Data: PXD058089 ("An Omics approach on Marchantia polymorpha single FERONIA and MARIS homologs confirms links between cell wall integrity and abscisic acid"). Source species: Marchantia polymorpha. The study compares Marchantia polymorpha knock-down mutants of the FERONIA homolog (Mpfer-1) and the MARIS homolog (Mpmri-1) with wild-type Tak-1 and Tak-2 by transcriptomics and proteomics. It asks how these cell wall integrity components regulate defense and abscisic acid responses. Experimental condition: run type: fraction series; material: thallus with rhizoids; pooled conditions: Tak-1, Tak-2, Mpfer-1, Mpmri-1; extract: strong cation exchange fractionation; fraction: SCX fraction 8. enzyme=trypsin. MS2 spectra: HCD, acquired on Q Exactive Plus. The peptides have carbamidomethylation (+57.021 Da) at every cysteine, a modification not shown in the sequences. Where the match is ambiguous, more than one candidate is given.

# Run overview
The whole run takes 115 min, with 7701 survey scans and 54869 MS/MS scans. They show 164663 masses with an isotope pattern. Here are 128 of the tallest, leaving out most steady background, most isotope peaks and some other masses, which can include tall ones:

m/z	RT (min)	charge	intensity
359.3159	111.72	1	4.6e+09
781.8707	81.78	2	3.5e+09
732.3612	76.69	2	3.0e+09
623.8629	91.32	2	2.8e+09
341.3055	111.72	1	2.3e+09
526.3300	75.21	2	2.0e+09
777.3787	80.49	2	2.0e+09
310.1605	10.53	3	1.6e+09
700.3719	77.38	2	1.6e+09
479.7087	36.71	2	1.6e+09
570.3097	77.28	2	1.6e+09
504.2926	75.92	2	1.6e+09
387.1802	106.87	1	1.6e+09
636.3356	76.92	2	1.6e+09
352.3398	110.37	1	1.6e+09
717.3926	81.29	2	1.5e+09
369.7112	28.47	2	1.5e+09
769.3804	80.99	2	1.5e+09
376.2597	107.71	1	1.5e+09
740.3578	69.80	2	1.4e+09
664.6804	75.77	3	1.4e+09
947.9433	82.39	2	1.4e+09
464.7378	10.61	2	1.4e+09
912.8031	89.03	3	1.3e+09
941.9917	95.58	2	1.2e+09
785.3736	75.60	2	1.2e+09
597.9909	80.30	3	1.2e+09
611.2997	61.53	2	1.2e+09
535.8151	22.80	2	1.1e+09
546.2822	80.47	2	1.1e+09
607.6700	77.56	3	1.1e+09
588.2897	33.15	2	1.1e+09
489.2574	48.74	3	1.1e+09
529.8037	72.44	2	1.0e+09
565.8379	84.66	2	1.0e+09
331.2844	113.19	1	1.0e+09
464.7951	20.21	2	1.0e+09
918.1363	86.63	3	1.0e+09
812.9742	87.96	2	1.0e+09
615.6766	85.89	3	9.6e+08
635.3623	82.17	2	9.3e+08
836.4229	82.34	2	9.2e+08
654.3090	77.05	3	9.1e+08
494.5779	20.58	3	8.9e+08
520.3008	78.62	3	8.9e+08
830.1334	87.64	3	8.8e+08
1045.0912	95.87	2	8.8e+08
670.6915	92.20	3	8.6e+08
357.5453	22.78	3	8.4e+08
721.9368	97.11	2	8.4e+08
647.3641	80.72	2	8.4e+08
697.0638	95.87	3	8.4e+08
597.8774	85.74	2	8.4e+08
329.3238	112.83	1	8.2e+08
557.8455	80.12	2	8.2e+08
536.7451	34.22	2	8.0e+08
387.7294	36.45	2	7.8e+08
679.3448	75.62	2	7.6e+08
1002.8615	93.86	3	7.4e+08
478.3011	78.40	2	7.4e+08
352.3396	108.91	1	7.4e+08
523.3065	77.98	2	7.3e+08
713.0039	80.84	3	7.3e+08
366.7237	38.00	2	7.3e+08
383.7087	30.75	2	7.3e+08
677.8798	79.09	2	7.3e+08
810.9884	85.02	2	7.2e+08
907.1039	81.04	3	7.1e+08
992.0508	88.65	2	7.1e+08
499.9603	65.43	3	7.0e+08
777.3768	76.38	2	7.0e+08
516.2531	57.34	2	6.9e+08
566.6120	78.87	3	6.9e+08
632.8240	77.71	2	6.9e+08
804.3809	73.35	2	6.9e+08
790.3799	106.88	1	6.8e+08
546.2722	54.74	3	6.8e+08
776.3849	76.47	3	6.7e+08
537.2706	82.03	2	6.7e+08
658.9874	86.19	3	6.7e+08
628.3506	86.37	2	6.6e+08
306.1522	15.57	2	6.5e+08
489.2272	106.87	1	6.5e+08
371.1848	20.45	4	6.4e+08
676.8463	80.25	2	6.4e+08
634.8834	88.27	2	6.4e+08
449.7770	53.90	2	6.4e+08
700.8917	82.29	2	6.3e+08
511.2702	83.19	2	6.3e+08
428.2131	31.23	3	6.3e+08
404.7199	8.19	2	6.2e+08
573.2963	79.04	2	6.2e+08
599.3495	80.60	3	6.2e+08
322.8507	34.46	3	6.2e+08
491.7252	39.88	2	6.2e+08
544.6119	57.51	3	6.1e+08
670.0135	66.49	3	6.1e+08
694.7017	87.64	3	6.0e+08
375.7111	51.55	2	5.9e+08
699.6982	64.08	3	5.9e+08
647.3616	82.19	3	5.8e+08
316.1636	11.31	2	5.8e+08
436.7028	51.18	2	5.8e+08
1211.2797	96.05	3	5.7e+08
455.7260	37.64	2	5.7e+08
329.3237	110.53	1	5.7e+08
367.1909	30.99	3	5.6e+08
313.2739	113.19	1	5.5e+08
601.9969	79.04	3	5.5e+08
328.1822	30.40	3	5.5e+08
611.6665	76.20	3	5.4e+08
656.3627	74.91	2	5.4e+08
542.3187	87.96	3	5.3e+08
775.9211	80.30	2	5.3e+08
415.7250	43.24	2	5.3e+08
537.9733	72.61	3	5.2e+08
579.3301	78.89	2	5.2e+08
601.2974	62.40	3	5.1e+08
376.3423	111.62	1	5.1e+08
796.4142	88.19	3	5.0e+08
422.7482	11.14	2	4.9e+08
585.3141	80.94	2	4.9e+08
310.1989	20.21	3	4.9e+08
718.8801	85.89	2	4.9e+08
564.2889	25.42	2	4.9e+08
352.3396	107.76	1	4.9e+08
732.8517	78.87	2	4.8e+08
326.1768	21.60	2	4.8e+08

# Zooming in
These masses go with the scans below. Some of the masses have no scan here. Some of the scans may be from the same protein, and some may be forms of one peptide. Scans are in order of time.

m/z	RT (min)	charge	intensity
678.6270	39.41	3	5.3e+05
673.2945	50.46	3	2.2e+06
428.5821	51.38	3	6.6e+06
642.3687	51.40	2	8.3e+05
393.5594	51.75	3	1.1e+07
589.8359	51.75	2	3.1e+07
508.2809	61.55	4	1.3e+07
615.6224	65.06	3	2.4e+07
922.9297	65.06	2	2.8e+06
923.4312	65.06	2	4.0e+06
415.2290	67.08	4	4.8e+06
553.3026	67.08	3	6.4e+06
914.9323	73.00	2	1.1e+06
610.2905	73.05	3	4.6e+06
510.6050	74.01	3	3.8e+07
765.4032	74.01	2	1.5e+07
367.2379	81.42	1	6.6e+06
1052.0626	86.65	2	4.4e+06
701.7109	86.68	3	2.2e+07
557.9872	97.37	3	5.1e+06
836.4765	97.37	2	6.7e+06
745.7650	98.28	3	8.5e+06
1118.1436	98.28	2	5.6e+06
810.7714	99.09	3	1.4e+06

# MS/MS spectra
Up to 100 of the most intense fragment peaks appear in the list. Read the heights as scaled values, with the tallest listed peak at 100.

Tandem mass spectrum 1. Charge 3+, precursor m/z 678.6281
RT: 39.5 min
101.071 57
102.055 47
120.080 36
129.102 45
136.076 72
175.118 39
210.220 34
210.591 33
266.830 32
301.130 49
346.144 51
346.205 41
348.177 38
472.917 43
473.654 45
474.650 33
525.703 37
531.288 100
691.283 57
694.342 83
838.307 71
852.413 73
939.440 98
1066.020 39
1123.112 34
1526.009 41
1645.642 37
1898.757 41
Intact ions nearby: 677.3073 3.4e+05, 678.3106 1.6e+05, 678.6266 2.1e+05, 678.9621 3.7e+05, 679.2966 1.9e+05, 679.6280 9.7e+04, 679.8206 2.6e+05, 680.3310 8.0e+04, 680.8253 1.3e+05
Top hit: YHQDFM[+15.9949]QESSAYGQAQK (very strong, 99%)
Fragment annotation:
y3	346.21
y5	531.29
y6	694.34
y8	852.41
y9	939.44
b2	301.13
b5	691.28
b5++	346.14
b6	838.31
y1-H2O	129.10
Q immonium	101.07
E immonium	102.06
F immonium	120.08
Y immonium	136.08

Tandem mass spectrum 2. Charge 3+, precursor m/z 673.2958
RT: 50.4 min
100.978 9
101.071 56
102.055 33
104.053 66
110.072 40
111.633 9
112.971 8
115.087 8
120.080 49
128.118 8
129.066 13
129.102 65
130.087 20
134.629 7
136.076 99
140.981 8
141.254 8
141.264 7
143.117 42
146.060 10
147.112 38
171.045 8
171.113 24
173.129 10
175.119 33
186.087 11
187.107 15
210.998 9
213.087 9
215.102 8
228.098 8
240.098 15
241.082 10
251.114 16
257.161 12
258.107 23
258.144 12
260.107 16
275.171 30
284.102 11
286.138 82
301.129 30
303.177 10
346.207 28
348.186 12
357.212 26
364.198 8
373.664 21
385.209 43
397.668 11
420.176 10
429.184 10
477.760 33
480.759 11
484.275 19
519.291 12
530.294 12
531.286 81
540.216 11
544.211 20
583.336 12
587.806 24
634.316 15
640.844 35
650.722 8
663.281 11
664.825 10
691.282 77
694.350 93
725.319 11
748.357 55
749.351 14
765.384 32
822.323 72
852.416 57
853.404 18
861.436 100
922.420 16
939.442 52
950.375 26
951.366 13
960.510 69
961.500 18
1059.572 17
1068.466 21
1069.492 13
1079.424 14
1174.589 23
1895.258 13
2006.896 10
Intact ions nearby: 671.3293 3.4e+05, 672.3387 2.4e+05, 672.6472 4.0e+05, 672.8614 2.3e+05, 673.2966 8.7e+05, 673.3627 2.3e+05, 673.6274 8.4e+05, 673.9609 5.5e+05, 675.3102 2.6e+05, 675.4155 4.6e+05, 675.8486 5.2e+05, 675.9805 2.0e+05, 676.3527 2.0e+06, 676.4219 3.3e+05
Against scan 1, the neutral mass is about 16.00 Da lighter. Shared peaks include scan 1's b2, b5, y3, y5, y6, y8 and y9. Shifted by that mass: that scan's b6 to 822.32.
Top hit: YHQDFMQESSAYGQAQK (very strong, 99%)
Fragment annotation:
y1	147.11
y2	275.17
y3	346.21
y5	531.29
y6	694.35
y7	765.38
y8	852.42
y9	939.44
b2	301.13
b3	429.18
b4	544.21
b5	691.28
b6	822.32
b7	950.38
b8	1079.42
b8++	540.22
y1-H2O	129.10
y1-NH3	130.09
y2-H2O	257.16
y2-NH3	258.14
y7-NH3	748.36
y9-NH3	922.42
a5	663.28
internal GQ	186.09
internal QE-H2O	240.10
internal QE	258.11
internal MQ	260.11
Q immonium	101.07
E immonium	102.06
M immonium	104.05
H immonium	110.07
F immonium	120.08
Y immonium	136.08
Probable second peptide in the scan: GIDVVLNDESKR [z=2] - b2 171.11, y1 175.12, b3 286.14, b4 385.21, b5 484.28, y4 519.29, y5 634.32, y7 861.44, y8 960.51, y9 1059.57

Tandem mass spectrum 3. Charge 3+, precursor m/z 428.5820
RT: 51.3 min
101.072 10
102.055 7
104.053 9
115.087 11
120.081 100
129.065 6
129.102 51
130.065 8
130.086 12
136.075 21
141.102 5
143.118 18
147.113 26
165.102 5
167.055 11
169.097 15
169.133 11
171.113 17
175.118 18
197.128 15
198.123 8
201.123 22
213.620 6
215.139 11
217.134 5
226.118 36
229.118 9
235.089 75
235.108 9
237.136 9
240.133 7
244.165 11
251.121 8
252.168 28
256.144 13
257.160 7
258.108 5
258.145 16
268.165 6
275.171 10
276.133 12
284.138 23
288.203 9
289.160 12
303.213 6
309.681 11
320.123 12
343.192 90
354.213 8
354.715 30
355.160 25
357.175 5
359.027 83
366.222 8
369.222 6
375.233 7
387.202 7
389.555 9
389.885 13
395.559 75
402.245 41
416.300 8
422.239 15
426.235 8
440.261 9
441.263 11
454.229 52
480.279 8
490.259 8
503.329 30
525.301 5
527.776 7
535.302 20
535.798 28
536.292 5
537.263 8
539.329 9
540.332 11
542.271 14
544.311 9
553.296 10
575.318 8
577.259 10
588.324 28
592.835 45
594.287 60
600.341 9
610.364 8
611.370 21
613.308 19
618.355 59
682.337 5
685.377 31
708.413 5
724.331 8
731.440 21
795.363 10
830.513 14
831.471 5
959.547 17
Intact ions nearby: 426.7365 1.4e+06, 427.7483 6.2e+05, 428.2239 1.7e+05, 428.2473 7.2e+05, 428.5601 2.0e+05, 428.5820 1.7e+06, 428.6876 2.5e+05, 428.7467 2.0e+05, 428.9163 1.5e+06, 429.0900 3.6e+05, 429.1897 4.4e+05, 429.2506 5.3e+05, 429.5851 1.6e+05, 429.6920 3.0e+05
Top hit: VPQEVIDSIRK (very strong, 99%)
Fragment annotation:
y1	147.11
y2	303.21
y3	416.30
y4	503.33
y4++	252.17
y5	618.36
y5++	309.68
y6	731.44
y6++	366.22
y7	830.51
y8	959.55
y8++	480.28
y9++	544.31
y10++	592.84
y10+++	395.56
b2	197.13
b4	454.23
b5	553.30
y1-H2O	129.10
y1-NH3	130.09
y5-H2O	600.34
y9-H2O++	535.30
y9-NH3++	535.80
a2	169.13
a4	426.24
a5	525.30
internal PQE	355.16
internal QEV	357.18
internal PQEVID	682.34
Q immonium	101.07
E immonium	102.06

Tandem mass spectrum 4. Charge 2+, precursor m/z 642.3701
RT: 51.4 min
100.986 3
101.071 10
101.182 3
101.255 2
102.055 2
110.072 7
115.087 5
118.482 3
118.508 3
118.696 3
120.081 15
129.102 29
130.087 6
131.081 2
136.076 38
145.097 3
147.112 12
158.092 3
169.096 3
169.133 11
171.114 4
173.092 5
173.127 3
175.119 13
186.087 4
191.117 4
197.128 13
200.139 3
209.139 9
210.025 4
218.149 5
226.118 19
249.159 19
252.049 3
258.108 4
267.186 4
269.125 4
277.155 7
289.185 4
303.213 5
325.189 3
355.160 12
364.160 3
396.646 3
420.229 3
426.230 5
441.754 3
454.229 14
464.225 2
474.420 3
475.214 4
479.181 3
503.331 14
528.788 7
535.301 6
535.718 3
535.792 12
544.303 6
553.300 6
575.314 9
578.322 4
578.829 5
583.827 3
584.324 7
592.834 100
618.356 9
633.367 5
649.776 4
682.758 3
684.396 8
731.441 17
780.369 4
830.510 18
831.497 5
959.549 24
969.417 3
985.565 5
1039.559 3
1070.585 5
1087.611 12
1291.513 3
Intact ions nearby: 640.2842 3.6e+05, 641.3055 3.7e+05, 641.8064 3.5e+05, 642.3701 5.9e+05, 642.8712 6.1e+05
The same neutral mass as scan 3, at another charge and at about the same time. Shared peaks include scan 3's y2, y4, y5, y6, y7, y8, y9++ and y10++.
Top hit: VPQEVIDSIRK (very strong, 99%)
Fragment annotation:
y1	147.11
y2	303.21
y4	503.33
y5	618.36
y6	731.44
y7	830.51
y8	959.55
y9	1087.61
y9++	544.30
y10++	592.83
b2	197.13
b3	325.19
b4	454.23
b5	553.30
y1-H2O	129.10
y1-NH3	130.09
y9-NH3	1070.59
y9-H2O++	535.30
y9-NH3++	535.79
y10-H2O++	583.83
y10-NH3++	584.32
a2	169.13
parent-H2O++	633.37
internal PQ	226.12
internal QE	258.11
internal PQE	355.16
Q immonium	101.07
E immonium	102.06

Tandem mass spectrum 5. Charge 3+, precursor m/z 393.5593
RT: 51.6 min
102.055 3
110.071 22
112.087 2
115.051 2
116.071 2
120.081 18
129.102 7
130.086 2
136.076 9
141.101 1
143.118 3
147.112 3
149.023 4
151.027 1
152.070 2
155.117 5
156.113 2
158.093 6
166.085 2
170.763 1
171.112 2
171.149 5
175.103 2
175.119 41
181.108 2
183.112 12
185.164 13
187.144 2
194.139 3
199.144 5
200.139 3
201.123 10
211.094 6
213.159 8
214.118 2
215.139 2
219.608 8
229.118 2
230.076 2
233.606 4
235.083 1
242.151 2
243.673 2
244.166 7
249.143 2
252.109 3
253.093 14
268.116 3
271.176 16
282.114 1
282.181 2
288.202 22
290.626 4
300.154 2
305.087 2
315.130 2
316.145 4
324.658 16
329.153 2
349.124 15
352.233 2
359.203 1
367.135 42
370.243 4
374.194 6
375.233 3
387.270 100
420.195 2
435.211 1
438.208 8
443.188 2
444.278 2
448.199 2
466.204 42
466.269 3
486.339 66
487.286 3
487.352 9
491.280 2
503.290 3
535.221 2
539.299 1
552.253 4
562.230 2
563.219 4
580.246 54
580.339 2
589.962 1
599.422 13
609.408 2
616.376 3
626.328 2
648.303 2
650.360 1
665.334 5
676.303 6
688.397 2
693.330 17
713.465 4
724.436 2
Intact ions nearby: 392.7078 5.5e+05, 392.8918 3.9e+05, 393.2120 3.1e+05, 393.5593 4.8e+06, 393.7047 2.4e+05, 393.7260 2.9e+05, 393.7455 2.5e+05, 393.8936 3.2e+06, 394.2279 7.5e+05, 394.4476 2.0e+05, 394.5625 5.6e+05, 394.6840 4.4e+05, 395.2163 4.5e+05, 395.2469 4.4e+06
Top hit: HDNVNIVVIR (very strong, 99%)
Fragment annotation:
y1	175.12
y2	288.20
y3	387.27
y3++	194.14
y4	486.34
y4++	243.67
y5	599.42
y6	713.47
b2	253.09
b3	367.14
b4	466.20
b4++	233.61
b5	580.25
b5++	290.63
b6	693.33
y1-NH3	158.09
y2-NH3	271.18
y3-NH3	370.24
b2-H2O	235.08
b3-H2O	349.12
b5-H2O	562.23
b5-NH3	563.22
b5-NH3++	282.11
b6-NH3	676.30
a4	438.21
a5	552.25
a6	665.33
internal VV-CO	171.15
internal IV-CO	185.16
internal VV	199.14
internal IV	213.16
internal NV	214.12
internal DN	230.08
internal DNVN	443.19
H immonium	110.07
R-NH3 immonium	112.09

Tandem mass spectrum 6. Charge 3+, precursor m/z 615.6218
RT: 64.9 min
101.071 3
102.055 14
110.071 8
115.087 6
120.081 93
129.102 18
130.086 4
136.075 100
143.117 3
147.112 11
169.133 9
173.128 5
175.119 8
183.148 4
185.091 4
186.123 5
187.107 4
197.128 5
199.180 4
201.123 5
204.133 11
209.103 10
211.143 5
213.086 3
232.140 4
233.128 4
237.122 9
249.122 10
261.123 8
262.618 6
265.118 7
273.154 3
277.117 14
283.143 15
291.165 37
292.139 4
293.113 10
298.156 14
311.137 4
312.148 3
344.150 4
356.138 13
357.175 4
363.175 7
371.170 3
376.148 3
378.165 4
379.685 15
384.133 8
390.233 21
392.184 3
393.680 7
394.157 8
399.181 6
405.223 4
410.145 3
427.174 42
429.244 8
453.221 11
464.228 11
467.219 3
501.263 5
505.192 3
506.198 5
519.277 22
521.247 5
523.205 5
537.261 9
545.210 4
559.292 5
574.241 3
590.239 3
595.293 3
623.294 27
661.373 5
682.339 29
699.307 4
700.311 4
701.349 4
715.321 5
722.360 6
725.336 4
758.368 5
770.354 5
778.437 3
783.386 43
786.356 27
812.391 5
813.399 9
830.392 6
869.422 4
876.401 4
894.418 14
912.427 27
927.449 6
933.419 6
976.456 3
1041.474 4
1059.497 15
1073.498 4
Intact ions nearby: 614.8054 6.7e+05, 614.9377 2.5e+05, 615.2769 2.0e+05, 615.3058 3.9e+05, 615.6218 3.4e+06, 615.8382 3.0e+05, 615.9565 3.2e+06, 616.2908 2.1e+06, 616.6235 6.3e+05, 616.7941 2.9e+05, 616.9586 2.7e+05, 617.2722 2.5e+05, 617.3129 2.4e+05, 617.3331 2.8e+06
Top hit: AM[+15.9949]HAPVYFETYEVSGK (very strong, 99%)
Fragment annotation:
y1	147.11
y2	204.13
y3	291.17
y4	390.23
y5	519.28
y6	682.34
y7	783.39
y8	912.43
y9	1059.50
b3	356.14
b4	427.17
b5++	262.62
b6	623.29
b6++	312.15
b7	786.36
b7++	393.68
b8	933.42
b8++	467.22
y1-H2O	129.10
y1-NH3	130.09
y2-H2O	186.12
y2-NH3	187.11
y3-H2O	273.15
y5-H2O	501.26
y8-H2O	894.42
y9-H2O++	521.25
b3-CH4SO	292.14
b4-CH4SO	363.18
b7-CH4SO	722.36
b8-CH4SO	869.42
a4	399.18
internal PV-CO	169.13
internal PV	197.13
internal HA	209.10
internal TY-CO	237.12
internal FE-CO	249.12
internal TY	265.12
internal FE	277.12
internal YF-CO	283.14
internal YE	293.11
internal YF	311.14
internal ETY-H2O	376.15
internal FET	378.17
internal ETY	394.16
internal HAPV	405.22
internal ETYE	523.21
E immonium	102.06
H immonium	110.07
F immonium	120.08
Y immonium	136.08

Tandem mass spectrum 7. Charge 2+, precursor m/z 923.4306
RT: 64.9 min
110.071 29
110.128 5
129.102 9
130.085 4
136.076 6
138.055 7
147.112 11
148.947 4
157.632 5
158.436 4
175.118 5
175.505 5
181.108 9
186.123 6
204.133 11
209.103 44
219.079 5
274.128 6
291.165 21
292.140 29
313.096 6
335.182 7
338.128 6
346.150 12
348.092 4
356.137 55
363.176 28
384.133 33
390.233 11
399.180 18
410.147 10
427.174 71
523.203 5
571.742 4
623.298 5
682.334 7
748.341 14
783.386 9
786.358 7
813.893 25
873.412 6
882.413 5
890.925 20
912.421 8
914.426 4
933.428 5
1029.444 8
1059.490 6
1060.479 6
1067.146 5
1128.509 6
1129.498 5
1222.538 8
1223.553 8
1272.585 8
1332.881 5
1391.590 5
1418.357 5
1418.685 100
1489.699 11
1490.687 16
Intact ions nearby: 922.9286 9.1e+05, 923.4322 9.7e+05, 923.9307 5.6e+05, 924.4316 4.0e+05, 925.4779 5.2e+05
Top hit: AM[+15.9949]HAPVYFETYEVSGK with an M+1 precursor (very strong, 99%)
Fragment annotation:
y1	147.11
y2	204.13
y3	291.17
y4	390.23
y6	682.33
y7	783.39
y8	912.42
y9	1059.49
y12	1418.69
y13	1489.70
y14++	813.89
b2	219.08
b3	356.14
b4	427.17
b6	623.30
b7	786.36
b8	933.43
y1-H2O	129.10
y1-NH3	130.09
y2-H2O	186.12
b3-CH4SO	292.14
b3-H2O	338.13
b4-CH4SO	363.18
b13-CH4SO	1490.69
a4	399.18
parent-CH4SO++	890.93
internal HA-CO	181.11
internal HA	209.10
internal ETYE	523.20
H immonium	110.07
Y immonium	136.08

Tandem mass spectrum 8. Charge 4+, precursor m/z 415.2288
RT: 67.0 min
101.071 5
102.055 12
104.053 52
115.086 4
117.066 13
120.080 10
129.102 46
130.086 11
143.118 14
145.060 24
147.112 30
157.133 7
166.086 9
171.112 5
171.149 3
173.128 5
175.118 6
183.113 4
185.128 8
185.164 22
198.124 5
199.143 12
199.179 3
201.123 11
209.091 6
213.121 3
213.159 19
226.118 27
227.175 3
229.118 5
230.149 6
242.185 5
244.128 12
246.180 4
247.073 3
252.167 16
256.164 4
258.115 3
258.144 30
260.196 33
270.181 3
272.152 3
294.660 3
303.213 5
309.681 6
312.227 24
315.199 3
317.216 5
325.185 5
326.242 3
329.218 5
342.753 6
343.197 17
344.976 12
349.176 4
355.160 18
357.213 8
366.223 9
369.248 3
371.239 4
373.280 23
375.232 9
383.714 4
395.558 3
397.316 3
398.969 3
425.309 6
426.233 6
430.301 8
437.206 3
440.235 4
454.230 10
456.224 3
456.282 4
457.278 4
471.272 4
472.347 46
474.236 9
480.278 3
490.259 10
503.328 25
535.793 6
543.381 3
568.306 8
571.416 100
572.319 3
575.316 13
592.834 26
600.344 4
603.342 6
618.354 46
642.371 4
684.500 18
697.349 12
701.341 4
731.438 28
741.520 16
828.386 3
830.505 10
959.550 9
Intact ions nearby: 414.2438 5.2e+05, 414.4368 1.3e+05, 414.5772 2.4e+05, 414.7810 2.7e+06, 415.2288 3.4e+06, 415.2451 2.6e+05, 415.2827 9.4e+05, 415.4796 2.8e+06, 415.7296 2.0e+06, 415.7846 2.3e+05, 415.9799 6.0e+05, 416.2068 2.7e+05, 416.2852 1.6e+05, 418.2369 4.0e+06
Compared with scan 4, this peptide measures about 374.16 Da heavier. The peaks in common include scan 4's y1, y2, y4, y5, y6, y7, y8 and y10++. Moved by the same mass: scan 4's b4 to 828.39 (b7 here).
Top hit: MDKVPQEVIDSIRK (very strong, 99%)
Fragment annotation:
y1	147.11
y2	303.21
y4	503.33
y4++	252.17
y5	618.35
y5++	309.68
y6	731.44
y6++	366.22
y7	830.51
y8	959.55
y8++	480.28
y10++	592.83
y10+++	395.56
y11++	642.37
b2	247.07
b4	474.24
b7	828.39
y1-H2O	129.10
y1-NH3	130.09
y5-H2O	600.34
y9-NH3++	535.79
b4-H2O	456.22
internal VPQ	325.19
internal DKV	343.20
internal PQE	355.16
internal VPQE	454.23
Q immonium	101.07
E immonium	102.06
M immonium	104.05
Probable second peptide in the scan: SGIVVILK [z=2] - b2 145.06, b3 258.14, y2 260.20, b4 357.21, y3 373.28, b5 456.28, y4 472.35, y5 571.42, y6 684.50, y7 741.52

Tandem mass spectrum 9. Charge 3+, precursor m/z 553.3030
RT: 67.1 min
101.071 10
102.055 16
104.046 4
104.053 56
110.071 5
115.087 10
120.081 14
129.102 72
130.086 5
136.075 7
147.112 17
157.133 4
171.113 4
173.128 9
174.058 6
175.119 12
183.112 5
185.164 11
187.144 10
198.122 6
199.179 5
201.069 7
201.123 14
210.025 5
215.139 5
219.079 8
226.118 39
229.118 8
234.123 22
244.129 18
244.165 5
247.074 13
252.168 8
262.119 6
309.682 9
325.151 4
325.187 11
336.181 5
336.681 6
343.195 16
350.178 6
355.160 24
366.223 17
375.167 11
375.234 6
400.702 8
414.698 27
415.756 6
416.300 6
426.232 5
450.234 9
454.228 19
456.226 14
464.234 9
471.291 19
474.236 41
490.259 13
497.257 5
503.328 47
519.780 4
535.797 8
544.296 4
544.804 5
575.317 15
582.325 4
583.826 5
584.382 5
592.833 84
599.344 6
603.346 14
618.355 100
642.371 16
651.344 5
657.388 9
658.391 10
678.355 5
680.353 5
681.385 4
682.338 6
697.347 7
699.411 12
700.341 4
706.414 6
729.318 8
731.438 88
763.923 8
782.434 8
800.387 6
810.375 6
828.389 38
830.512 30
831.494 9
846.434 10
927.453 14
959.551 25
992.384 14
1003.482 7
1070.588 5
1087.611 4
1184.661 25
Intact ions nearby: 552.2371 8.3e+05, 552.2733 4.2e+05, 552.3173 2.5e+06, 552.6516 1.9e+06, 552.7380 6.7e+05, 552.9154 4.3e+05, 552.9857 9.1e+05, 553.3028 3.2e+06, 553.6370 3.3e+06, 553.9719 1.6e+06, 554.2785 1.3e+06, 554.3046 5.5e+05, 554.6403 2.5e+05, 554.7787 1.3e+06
The same neutral mass as scan 8, at another charge and at about the same time. The peaks in common include that scan's y5, y5++, y6, y6++, y7, y8, y10++ and y11++.
Top hit: MDKVPQEVIDSIRK (very strong, 99%)
Fragment annotation:
y1	147.11
y3	416.30
y4	503.33
y4++	252.17
y5	618.36
y5++	309.68
y6	731.44
y6++	366.22
y7	830.51
y7++	415.76
y8	959.55
y9	1087.61
y10	1184.66
y10++	592.83
y11++	642.37
y12++	706.41
y13++	763.92
b2	247.07
b3	375.17
b4	474.24
b6++	350.18
b7	828.39
b7++	414.70
b8	927.45
b8++	464.23
y1-H2O	129.10
y1-NH3	130.09
y9-NH3	1070.59
y9-NH3++	535.80
y10-H2O++	583.83
b4-H2O	456.23
b7-H2O	810.38
a2	219.08
internal SI-CO	173.13
internal SI-H2O	183.11
internal PQ-CO	198.12
internal SI	201.12
internal PQ	226.12
internal EV	229.12
internal DK	244.13
internal VPQ	325.19
internal DKV	343.20
internal PQE	355.16
internal VPQE	454.23
internal PQEVID	682.34
Q immonium	101.07
E immonium	102.06
M immonium	104.05

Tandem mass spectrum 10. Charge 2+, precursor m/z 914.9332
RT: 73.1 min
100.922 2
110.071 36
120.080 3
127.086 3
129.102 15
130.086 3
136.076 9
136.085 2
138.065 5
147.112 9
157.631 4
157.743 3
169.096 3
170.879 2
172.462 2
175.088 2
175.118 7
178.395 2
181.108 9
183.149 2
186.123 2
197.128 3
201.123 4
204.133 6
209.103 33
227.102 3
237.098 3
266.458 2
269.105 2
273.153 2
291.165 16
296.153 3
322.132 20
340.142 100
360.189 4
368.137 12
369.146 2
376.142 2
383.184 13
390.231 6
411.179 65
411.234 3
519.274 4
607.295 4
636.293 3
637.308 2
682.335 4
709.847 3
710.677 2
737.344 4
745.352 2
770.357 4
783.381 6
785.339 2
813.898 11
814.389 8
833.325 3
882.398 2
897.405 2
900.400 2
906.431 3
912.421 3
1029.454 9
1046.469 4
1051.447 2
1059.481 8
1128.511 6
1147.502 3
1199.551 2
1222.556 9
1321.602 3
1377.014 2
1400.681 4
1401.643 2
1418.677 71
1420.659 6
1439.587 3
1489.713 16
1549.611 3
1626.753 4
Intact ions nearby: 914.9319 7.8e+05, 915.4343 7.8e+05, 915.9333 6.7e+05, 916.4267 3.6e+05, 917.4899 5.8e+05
Against scan 6, this peptide measures about 15.99 Da lighter. Shared peaks include scan 6's y2, y3, y4, y5, y6, y7, y8 and y9. Shifted by that mass: that scan's b3 to 340.14, b4 to 411.18, b6 to 607.30, b7 to 770.36.
Top hit: AMHAPVYFETYEVSGK (very strong, 99%)
Fragment annotation:
y1	147.11
y2	204.13
y3	291.17
y4	390.23
y5	519.27
y6	682.34
y7	783.38
y8	912.42
y9	1059.48
y10	1222.56
y11	1321.60
y12	1418.68
y12++	709.85
y13	1489.71
y13++	745.35
y14	1626.75
y14++	813.90
b3	340.14
b4	411.18
b6	607.30
b7	770.36
b9	1046.47
b10	1147.50
y1-H2O	129.10
y1-NH3	130.09
y2-H2O	186.12
y3-H2O	273.15
y12-H2O	1400.68
y12-NH3	1401.64
b3-H2O	322.13
a2	175.09
a4	383.18
internal AP	169.10
internal HA-CO	181.11
internal PV	197.13
internal HA	209.10
internal MH	269.11
internal PVY	360.19
internal PVYFET	737.34
H immonium	110.07
F immonium	120.08
Y immonium	136.08

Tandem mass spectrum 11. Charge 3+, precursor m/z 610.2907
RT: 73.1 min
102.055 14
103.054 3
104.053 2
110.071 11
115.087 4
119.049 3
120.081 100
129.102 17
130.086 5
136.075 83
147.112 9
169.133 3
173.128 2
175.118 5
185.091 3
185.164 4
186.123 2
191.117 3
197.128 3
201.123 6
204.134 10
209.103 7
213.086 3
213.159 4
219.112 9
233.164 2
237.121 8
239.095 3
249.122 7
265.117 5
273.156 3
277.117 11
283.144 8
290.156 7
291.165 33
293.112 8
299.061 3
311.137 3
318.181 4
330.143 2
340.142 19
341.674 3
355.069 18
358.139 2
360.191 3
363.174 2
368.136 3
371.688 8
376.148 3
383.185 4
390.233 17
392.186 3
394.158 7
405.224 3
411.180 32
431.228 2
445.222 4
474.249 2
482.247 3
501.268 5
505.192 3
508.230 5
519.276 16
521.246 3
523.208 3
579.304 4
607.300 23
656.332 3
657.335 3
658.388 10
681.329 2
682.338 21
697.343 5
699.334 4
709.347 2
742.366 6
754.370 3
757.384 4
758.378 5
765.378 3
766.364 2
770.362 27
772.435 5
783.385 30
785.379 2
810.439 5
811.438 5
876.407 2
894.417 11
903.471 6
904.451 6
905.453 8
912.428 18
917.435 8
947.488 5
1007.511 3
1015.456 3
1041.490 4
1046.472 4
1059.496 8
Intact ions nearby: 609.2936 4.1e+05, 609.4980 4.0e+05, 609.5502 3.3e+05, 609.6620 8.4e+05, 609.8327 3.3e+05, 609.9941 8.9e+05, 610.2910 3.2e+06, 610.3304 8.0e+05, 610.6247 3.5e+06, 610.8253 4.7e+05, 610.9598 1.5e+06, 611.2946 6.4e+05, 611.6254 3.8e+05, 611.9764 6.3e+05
Same neutral mass as scan 10, at another charge and at about the same time. Shared peaks include that scan's y2, y3, y4, y5, y6, y7, y8 and y9.
Top hit: AMHAPVYFETYEVSGK (very strong, 99%)
Fragment annotation:
y1	147.11
y2	204.13
y3	291.17
y4	390.23
y5	519.28
y6	682.34
y6++	341.67
y7	783.39
y8	912.43
y9	1059.50
b3	340.14
b4	411.18
b5	508.23
b6	607.30
b7	770.36
b8	917.44
b9	1046.47
y1-H2O	129.10
y1-NH3	130.09
y2-H2O	186.12
y3-H2O	273.16
y5-H2O	501.27
y7-H2O	765.38
y7-NH3	766.36
y8-H2O	894.42
y9-H2O	1041.49
y9-H2O++	521.25
a4	383.19
a6	579.30
a7	742.37
internal PV-CO	169.13
internal PV	197.13
internal HA	209.10
internal TY-CO	237.12
internal FE-CO	249.12
internal TY	265.12
internal FE	277.12
internal YF-CO	283.14
internal YE	293.11
internal YF	311.14
internal PVY	360.19
internal ETY-H2O	376.15
internal ETY	394.16
internal HAPV	405.22
internal APVY	431.23
E immonium	102.06
M immonium	104.05
H immonium	110.07
F immonium	120.08
Y immonium	136.08

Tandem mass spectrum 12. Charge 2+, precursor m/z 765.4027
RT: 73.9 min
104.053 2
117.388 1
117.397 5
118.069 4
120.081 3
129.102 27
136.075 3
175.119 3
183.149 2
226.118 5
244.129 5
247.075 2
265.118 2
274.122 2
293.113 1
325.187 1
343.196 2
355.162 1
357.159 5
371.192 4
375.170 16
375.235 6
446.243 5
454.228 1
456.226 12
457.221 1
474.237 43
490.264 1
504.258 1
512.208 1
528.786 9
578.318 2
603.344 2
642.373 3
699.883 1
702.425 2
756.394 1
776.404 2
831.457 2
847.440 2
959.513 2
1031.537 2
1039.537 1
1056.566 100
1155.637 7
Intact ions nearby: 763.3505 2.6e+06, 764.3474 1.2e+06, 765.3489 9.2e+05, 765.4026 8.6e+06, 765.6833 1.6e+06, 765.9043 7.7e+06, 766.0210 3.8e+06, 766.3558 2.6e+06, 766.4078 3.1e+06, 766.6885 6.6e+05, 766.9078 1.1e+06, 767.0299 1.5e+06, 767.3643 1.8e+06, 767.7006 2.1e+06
Relative to scan 8, this peptide measures about 128.10 Da lighter. Recurring here: scan 8's b2 and b4. Shifted by that mass: that scan's y2 to 175.12 (y1 here), y4 to 375.24 (y3 here), y5 to 490.26 (y4 here), y6 to 603.34 (y5 here), y7 to 702.43 (y6 here).
Top hit: MDKVPQEVIDSIR (very strong, 99%)
Fragment annotation:
y1	175.12
y3	375.24
y4	490.26
y5	603.34
y6	702.43
y7	831.46
y8	959.51
y9	1056.57
y9++	528.79
y10	1155.64
y10++	578.32
y11++	642.37
y12++	699.88
b2	247.08
b3	375.17
b4	474.24
y6-NH3++	343.20
y9-NH3	1039.54
b3-H2O	357.16
b4-H2O	456.23
a4	446.24
parent-H2O++	756.39
internal PQ	226.12
internal DK	244.13
internal VPQ	325.19
internal PQE	355.16
internal VPQE	454.23
M immonium	104.05

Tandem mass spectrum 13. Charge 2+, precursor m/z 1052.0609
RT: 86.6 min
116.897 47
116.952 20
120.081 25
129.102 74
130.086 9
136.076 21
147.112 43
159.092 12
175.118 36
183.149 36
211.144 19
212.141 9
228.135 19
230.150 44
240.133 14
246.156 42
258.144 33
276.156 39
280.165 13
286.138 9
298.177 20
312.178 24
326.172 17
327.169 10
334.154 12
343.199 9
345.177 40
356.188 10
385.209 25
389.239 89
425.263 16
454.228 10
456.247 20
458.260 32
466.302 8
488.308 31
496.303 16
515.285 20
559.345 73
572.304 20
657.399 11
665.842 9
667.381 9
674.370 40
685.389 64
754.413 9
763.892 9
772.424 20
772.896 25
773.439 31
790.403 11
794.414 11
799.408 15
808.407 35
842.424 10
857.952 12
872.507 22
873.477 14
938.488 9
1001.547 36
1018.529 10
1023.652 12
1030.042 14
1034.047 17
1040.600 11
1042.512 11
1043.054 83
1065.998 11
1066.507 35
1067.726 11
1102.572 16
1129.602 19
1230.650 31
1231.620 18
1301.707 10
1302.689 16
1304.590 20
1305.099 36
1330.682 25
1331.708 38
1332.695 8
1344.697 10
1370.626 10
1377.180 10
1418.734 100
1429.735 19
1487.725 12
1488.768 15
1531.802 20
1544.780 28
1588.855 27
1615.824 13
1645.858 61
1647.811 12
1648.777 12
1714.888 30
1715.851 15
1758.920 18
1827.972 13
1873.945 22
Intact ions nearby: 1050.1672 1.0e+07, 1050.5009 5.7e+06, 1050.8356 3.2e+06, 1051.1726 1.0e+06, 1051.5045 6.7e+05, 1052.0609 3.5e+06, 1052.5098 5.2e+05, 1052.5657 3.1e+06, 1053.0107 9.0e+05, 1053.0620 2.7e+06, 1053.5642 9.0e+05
Top hit: TKDLGGLSTTQEVVDAVLEK (very strong, 99%)
Fragment annotation:
y1	147.11
y2	276.16
y3	389.24
y4	488.31
y5	559.35
y6	674.37
y7	773.44
y8	872.51
y9	1001.55
y10	1129.60
y11	1230.65
y12	1331.71
y13	1418.73
y14	1531.80
y15	1588.86
y16	1645.86
y17	1758.92
y18	1873.95
b2	230.15
b3	345.18
b4	458.26
b5	515.29
b6	572.30
b7	685.39
b8	772.42
b9	873.48
b11	1102.57
b12	1231.62
b13	1330.68
b13++	665.84
b14	1429.74
b15	1544.78
b15++	772.90
b16	1615.82
b16++	808.41
b17	1714.89
b17++	857.95
b18	1827.97
y1-H2O	129.10
y1-NH3	130.09
y2-H2O	258.14
b2-H2O	212.14
b3-H2O	327.17
b7-H2O	667.38
b8-H2O	754.41
b15-H2O++	763.89
b16-H2O++	799.41
a13	1302.69
parent-H2O++	1043.05
internal LGG	228.14
internal DLG	286.14
internal VVDA	385.21
internal QEVV	456.25

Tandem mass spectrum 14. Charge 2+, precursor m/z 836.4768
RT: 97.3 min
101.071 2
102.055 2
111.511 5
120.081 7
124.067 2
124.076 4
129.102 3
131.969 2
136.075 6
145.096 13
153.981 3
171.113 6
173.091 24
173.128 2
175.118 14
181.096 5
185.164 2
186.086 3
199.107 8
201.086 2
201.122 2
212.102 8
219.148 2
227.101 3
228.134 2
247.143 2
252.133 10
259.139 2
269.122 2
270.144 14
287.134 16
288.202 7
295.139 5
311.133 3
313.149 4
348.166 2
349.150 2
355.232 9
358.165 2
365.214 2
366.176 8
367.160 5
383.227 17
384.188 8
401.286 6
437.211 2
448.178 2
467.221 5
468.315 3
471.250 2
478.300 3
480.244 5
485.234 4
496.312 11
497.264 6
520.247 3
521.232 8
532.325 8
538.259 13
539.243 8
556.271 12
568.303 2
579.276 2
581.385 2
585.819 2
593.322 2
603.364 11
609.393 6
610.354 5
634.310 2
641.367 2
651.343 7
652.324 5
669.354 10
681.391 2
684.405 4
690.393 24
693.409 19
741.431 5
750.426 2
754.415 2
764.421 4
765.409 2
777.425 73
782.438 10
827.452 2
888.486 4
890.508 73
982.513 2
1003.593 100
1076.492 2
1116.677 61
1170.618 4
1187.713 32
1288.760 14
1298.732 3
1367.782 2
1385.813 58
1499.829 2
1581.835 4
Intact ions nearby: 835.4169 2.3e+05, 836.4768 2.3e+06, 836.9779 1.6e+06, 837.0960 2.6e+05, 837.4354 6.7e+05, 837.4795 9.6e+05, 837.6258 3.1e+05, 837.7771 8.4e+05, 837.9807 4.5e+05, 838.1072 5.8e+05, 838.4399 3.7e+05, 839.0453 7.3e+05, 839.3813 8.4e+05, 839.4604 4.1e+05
Top hit: TANPTAILLSSAMLLR (very strong, 99%)
Fragment annotation:
y1	175.12
y2	288.20
y3	401.29
y4	532.33
y5	603.36
y6	690.39
y7	777.43
y8	890.51
y9	1003.59
y10	1116.68
y11	1187.71
y12	1288.76
y13	1385.81
y13++	693.41
y14++	750.43
b2	173.09
b3	287.13
b4	384.19
b5	485.23
b6	556.27
b7	669.35
b8	782.44
y13-H2O++	684.41
y14-H2O++	741.43
b3-H2O	269.12
b4-H2O	366.18
b4-NH3	367.16
b5-H2O	467.22
b6-H2O	538.26
b6-NH3	539.24
b7-H2O	651.34
b7-NH3	652.32
b8-H2O	764.42
b8-NH3	765.41
a2	145.10
a3	259.14
internal PT-CO	171.11
internal LS-CO	173.13
internal PT-H2O	181.10
internal AN	186.09
internal PT	199.11
internal LS	201.12
internal NP	212.10
internal PTA-H2O	252.13
internal PTA	270.14
internal NPT-H2O	295.14
internal NPT	313.15
internal PTAI	383.23
internal PTAIL	496.31
internal PTAILL	609.39

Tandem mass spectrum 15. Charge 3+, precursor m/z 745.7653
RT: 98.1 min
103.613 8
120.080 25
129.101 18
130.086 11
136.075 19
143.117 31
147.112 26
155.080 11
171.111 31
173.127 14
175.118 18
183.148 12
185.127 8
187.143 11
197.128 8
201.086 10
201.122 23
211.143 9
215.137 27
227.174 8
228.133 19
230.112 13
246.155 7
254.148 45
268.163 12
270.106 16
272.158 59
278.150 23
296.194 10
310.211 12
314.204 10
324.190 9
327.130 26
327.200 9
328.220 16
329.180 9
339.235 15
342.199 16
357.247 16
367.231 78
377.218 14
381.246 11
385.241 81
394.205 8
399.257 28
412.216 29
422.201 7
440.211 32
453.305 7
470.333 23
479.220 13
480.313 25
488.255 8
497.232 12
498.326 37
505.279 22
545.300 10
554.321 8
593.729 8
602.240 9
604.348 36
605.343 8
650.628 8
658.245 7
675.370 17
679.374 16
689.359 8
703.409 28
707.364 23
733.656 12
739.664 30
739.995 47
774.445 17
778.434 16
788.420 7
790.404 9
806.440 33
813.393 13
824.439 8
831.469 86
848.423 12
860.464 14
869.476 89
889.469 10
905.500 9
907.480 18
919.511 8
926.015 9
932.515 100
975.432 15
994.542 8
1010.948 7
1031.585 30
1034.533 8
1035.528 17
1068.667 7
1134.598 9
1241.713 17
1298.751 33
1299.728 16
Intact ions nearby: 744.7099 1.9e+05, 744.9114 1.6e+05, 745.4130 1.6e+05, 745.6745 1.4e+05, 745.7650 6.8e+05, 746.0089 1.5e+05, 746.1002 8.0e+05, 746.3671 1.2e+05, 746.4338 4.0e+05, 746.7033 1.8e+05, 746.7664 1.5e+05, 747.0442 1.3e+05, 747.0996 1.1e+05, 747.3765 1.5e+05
Top hit: AVTLLPGDGIGPLVTGAVVQVMK (very strong, 99%)
Fragment annotation:
y1	147.11
y2	278.15
y3	377.22
y4	505.28
y5	604.35
y6	703.41
y7	774.45
y8	831.47
y9	932.52
y10	1031.59
y12	1241.71
y13	1298.75
y18++	869.48
y19++	926.02
b2	171.11
b3	272.16
b4	385.24
b5	498.33
b9	824.44
b11	994.54
y1-H2O	129.10
y1-NH3	130.09
y4-NH3	488.26
y18-H2O++	860.46
b3-H2O	254.15
b4-H2O	367.23
b5-H2O	480.31
b9-H2O	806.44
b10-H2O	919.51
a2	143.12
a4	357.25
a5	470.33
internal PG	155.08
internal VT-CO	173.13
internal LP-CO	183.15
internal TL-CO	187.14
internal TL-H2O	197.13
internal VT	201.12
internal LP	211.14
internal TL	215.14
internal LL	227.17
internal VQ	228.13
internal TGA	230.11
internal LPG	268.16
internal PGD	270.11
internal VTL-H2O	296.19
internal PLV	310.21
internal VTL	314.20
internal PGDG	327.13
internal VVQ	327.20
internal TLL	328.22
internal VTGA	329.18
internal LLPG	381.25
internal PGDGI	440.21
internal PGDGIG	497.23

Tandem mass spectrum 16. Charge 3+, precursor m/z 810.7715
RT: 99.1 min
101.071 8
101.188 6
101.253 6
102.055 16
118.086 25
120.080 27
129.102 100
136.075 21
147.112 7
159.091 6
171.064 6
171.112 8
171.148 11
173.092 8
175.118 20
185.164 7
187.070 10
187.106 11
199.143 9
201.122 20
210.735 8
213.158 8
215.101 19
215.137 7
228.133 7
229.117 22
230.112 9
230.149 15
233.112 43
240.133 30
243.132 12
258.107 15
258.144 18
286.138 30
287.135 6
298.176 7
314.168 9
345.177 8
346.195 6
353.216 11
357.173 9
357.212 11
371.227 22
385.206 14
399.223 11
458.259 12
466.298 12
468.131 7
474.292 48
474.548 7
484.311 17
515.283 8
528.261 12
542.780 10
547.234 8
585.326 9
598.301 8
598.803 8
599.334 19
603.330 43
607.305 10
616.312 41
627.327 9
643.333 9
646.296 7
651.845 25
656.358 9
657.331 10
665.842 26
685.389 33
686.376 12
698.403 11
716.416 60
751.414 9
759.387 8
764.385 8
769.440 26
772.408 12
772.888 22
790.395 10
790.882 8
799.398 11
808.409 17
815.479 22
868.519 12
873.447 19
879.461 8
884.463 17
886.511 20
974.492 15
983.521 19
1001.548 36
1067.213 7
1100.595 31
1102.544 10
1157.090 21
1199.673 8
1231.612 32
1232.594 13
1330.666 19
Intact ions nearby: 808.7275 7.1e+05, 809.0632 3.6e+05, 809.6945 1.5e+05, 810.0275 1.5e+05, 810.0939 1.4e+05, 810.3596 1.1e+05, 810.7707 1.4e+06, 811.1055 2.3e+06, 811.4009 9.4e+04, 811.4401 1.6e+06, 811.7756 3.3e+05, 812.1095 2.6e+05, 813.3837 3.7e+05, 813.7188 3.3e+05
Relative to scan 13, this peptide measures about 327.19 Da heavier. Recurring here: scan 13's b5, b7, b8, b12, b13, b13++, b15++ and b16++. Moved by the same mass: scan 13's y1 to 474.29 (y4 here), y2 to 603.33 (y5 here), y3 to 716.42 (y6 here), y4 to 815.48 (y7 here), y5 to 886.51 (y8 here).
Top hit: TKDLGGLSTTQEVVDAVLEKLDV (very strong, 99%)
Fragment annotation:
y1	118.09
y2	233.11
y3	346.20
y4	474.29
y5	603.33
y6	716.42
y7	815.48
y8	886.51
y9	1001.55
y11	1199.67
y16++	873.45
b2	230.15
b3	345.18
b3++	173.09
b4	458.26
b5	515.28
b5++	258.14
b7	685.39
b8	772.41
b12	1231.61
b12++	616.31
b13	1330.67
b13++	665.84
b15++	772.89
b16++	808.41
b22++	1157.09
y2-H2O	215.10
y5-H2O	585.33
y6-H2O	698.40
y8-H2O	868.52
y12-NH3++	656.36
b11-H2O++	542.78
b12-H2O++	607.31
b13-NH3++	657.33
b15-NH3++	764.39
b16-H2O++	799.40
internal LG	171.11
internal VV-CO	171.15
internal VL-CO	185.16
internal DA	187.07
internal VV	199.14
internal LS	201.12
internal VL	213.16
internal LE-CO	215.14
internal LGG	228.13
internal DL	229.12
internal TQ	230.11
internal LE	243.13
internal QE	258.11
internal DLG	286.14
internal VVD	314.17
internal LEK-H2O	353.22
internal QEV	357.17
internal KDL	357.21
internal LEK	371.23
internal VVDA	385.21
internal DAVL	399.22
internal LEKL	484.31
Q immonium	101.07
E immonium	102.06

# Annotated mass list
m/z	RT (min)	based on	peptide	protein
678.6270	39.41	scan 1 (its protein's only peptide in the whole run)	YHQDFM[+15.9949]QESSAYGQAQK	Uncharacterized protein (A0A176W0C5) (rests on one peptide)
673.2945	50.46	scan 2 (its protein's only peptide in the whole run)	YHQDFMQESSAYGQAQK	Uncharacterized protein (A0A176W0C5) (rests on one peptide)
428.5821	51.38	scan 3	VPQEVIDSIRK	Isopropylmalate dehydrogenase-like domain-containing protein (A0A176WIK8)
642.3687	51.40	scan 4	VPQEVIDSIRK	Isopropylmalate dehydrogenase-like domain-containing protein (A0A176WIK8)
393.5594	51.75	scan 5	HDNVNIVVIR	Isopropylmalate dehydrogenase-like domain-containing protein (A0A176WIK8)
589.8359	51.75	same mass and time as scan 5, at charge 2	HDNVNIVVIR	Isopropylmalate dehydrogenase-like domain-containing protein (A0A176WIK8)
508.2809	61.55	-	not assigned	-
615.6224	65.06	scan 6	AM[+15.9949]HAPVYFETYEVSGK	Isopropylmalate dehydrogenase-like domain-containing protein (A0A176WIK8)
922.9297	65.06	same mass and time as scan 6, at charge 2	AM[+15.9949]HAPVYFETYEVSGK	Isopropylmalate dehydrogenase-like domain-containing protein (A0A176WIK8)
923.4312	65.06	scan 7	AM[+15.9949]HAPVYFETYEVSGK with an M+1 precursor	Isopropylmalate dehydrogenase-like domain-containing protein (A0A176WIK8)
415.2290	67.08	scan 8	MDKVPQEVIDSIRK	Isopropylmalate dehydrogenase-like domain-containing protein (A0A176WIK8)
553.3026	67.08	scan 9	MDKVPQEVIDSIRK	Isopropylmalate dehydrogenase-like domain-containing protein (A0A176WIK8)
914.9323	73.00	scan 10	AMHAPVYFETYEVSGK	Isopropylmalate dehydrogenase-like domain-containing protein (A0A176WIK8)
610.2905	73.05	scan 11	AMHAPVYFETYEVSGK	Isopropylmalate dehydrogenase-like domain-containing protein (A0A176WIK8)
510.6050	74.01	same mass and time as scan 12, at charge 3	MDKVPQEVIDSIR	Isopropylmalate dehydrogenase-like domain-containing protein (A0A176WIK8)
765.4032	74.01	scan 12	MDKVPQEVIDSIR	Isopropylmalate dehydrogenase-like domain-containing protein (A0A176WIK8)
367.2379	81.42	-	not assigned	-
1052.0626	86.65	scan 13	TKDLGGLSTTQEVVDAVLEK	Isopropylmalate dehydrogenase-like domain-containing protein (A0A176WIK8)
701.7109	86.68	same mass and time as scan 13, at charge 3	TKDLGGLSTTQEVVDAVLEK	Isopropylmalate dehydrogenase-like domain-containing protein (A0A176WIK8)
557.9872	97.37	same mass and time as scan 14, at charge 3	TANPTAILLSSAMLLR	Isopropylmalate dehydrogenase-like domain-containing protein (A0A176WIK8)
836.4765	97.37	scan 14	TANPTAILLSSAMLLR	Isopropylmalate dehydrogenase-like domain-containing protein (A0A176WIK8)
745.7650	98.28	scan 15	AVTLLPGDGIGPLVTGAVVQVMK	Isopropylmalate dehydrogenase-like domain-containing protein (A0A176WIK8)
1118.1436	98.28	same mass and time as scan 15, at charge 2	AVTLLPGDGIGPLVTGAVVQVMK	Isopropylmalate dehydrogenase-like domain-containing protein (A0A176WIK8)
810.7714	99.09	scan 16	TKDLGGLSTTQEVVDAVLEKLDV	Isopropylmalate dehydrogenase-like domain-containing protein (A0A176WIK8)

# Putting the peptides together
- Scans 3, 4, 5, 6, 7, 8, 9, 10, 11, 12, 13, 14, 15 and 16: 9 peptides of Isopropylmalate dehydrogenase-like domain-containing protein (AXG93_1913s1520, A0A176WIK8). These scans cover residues 61-113, 160-169, 327-342 and 368-390 of its 390 residues.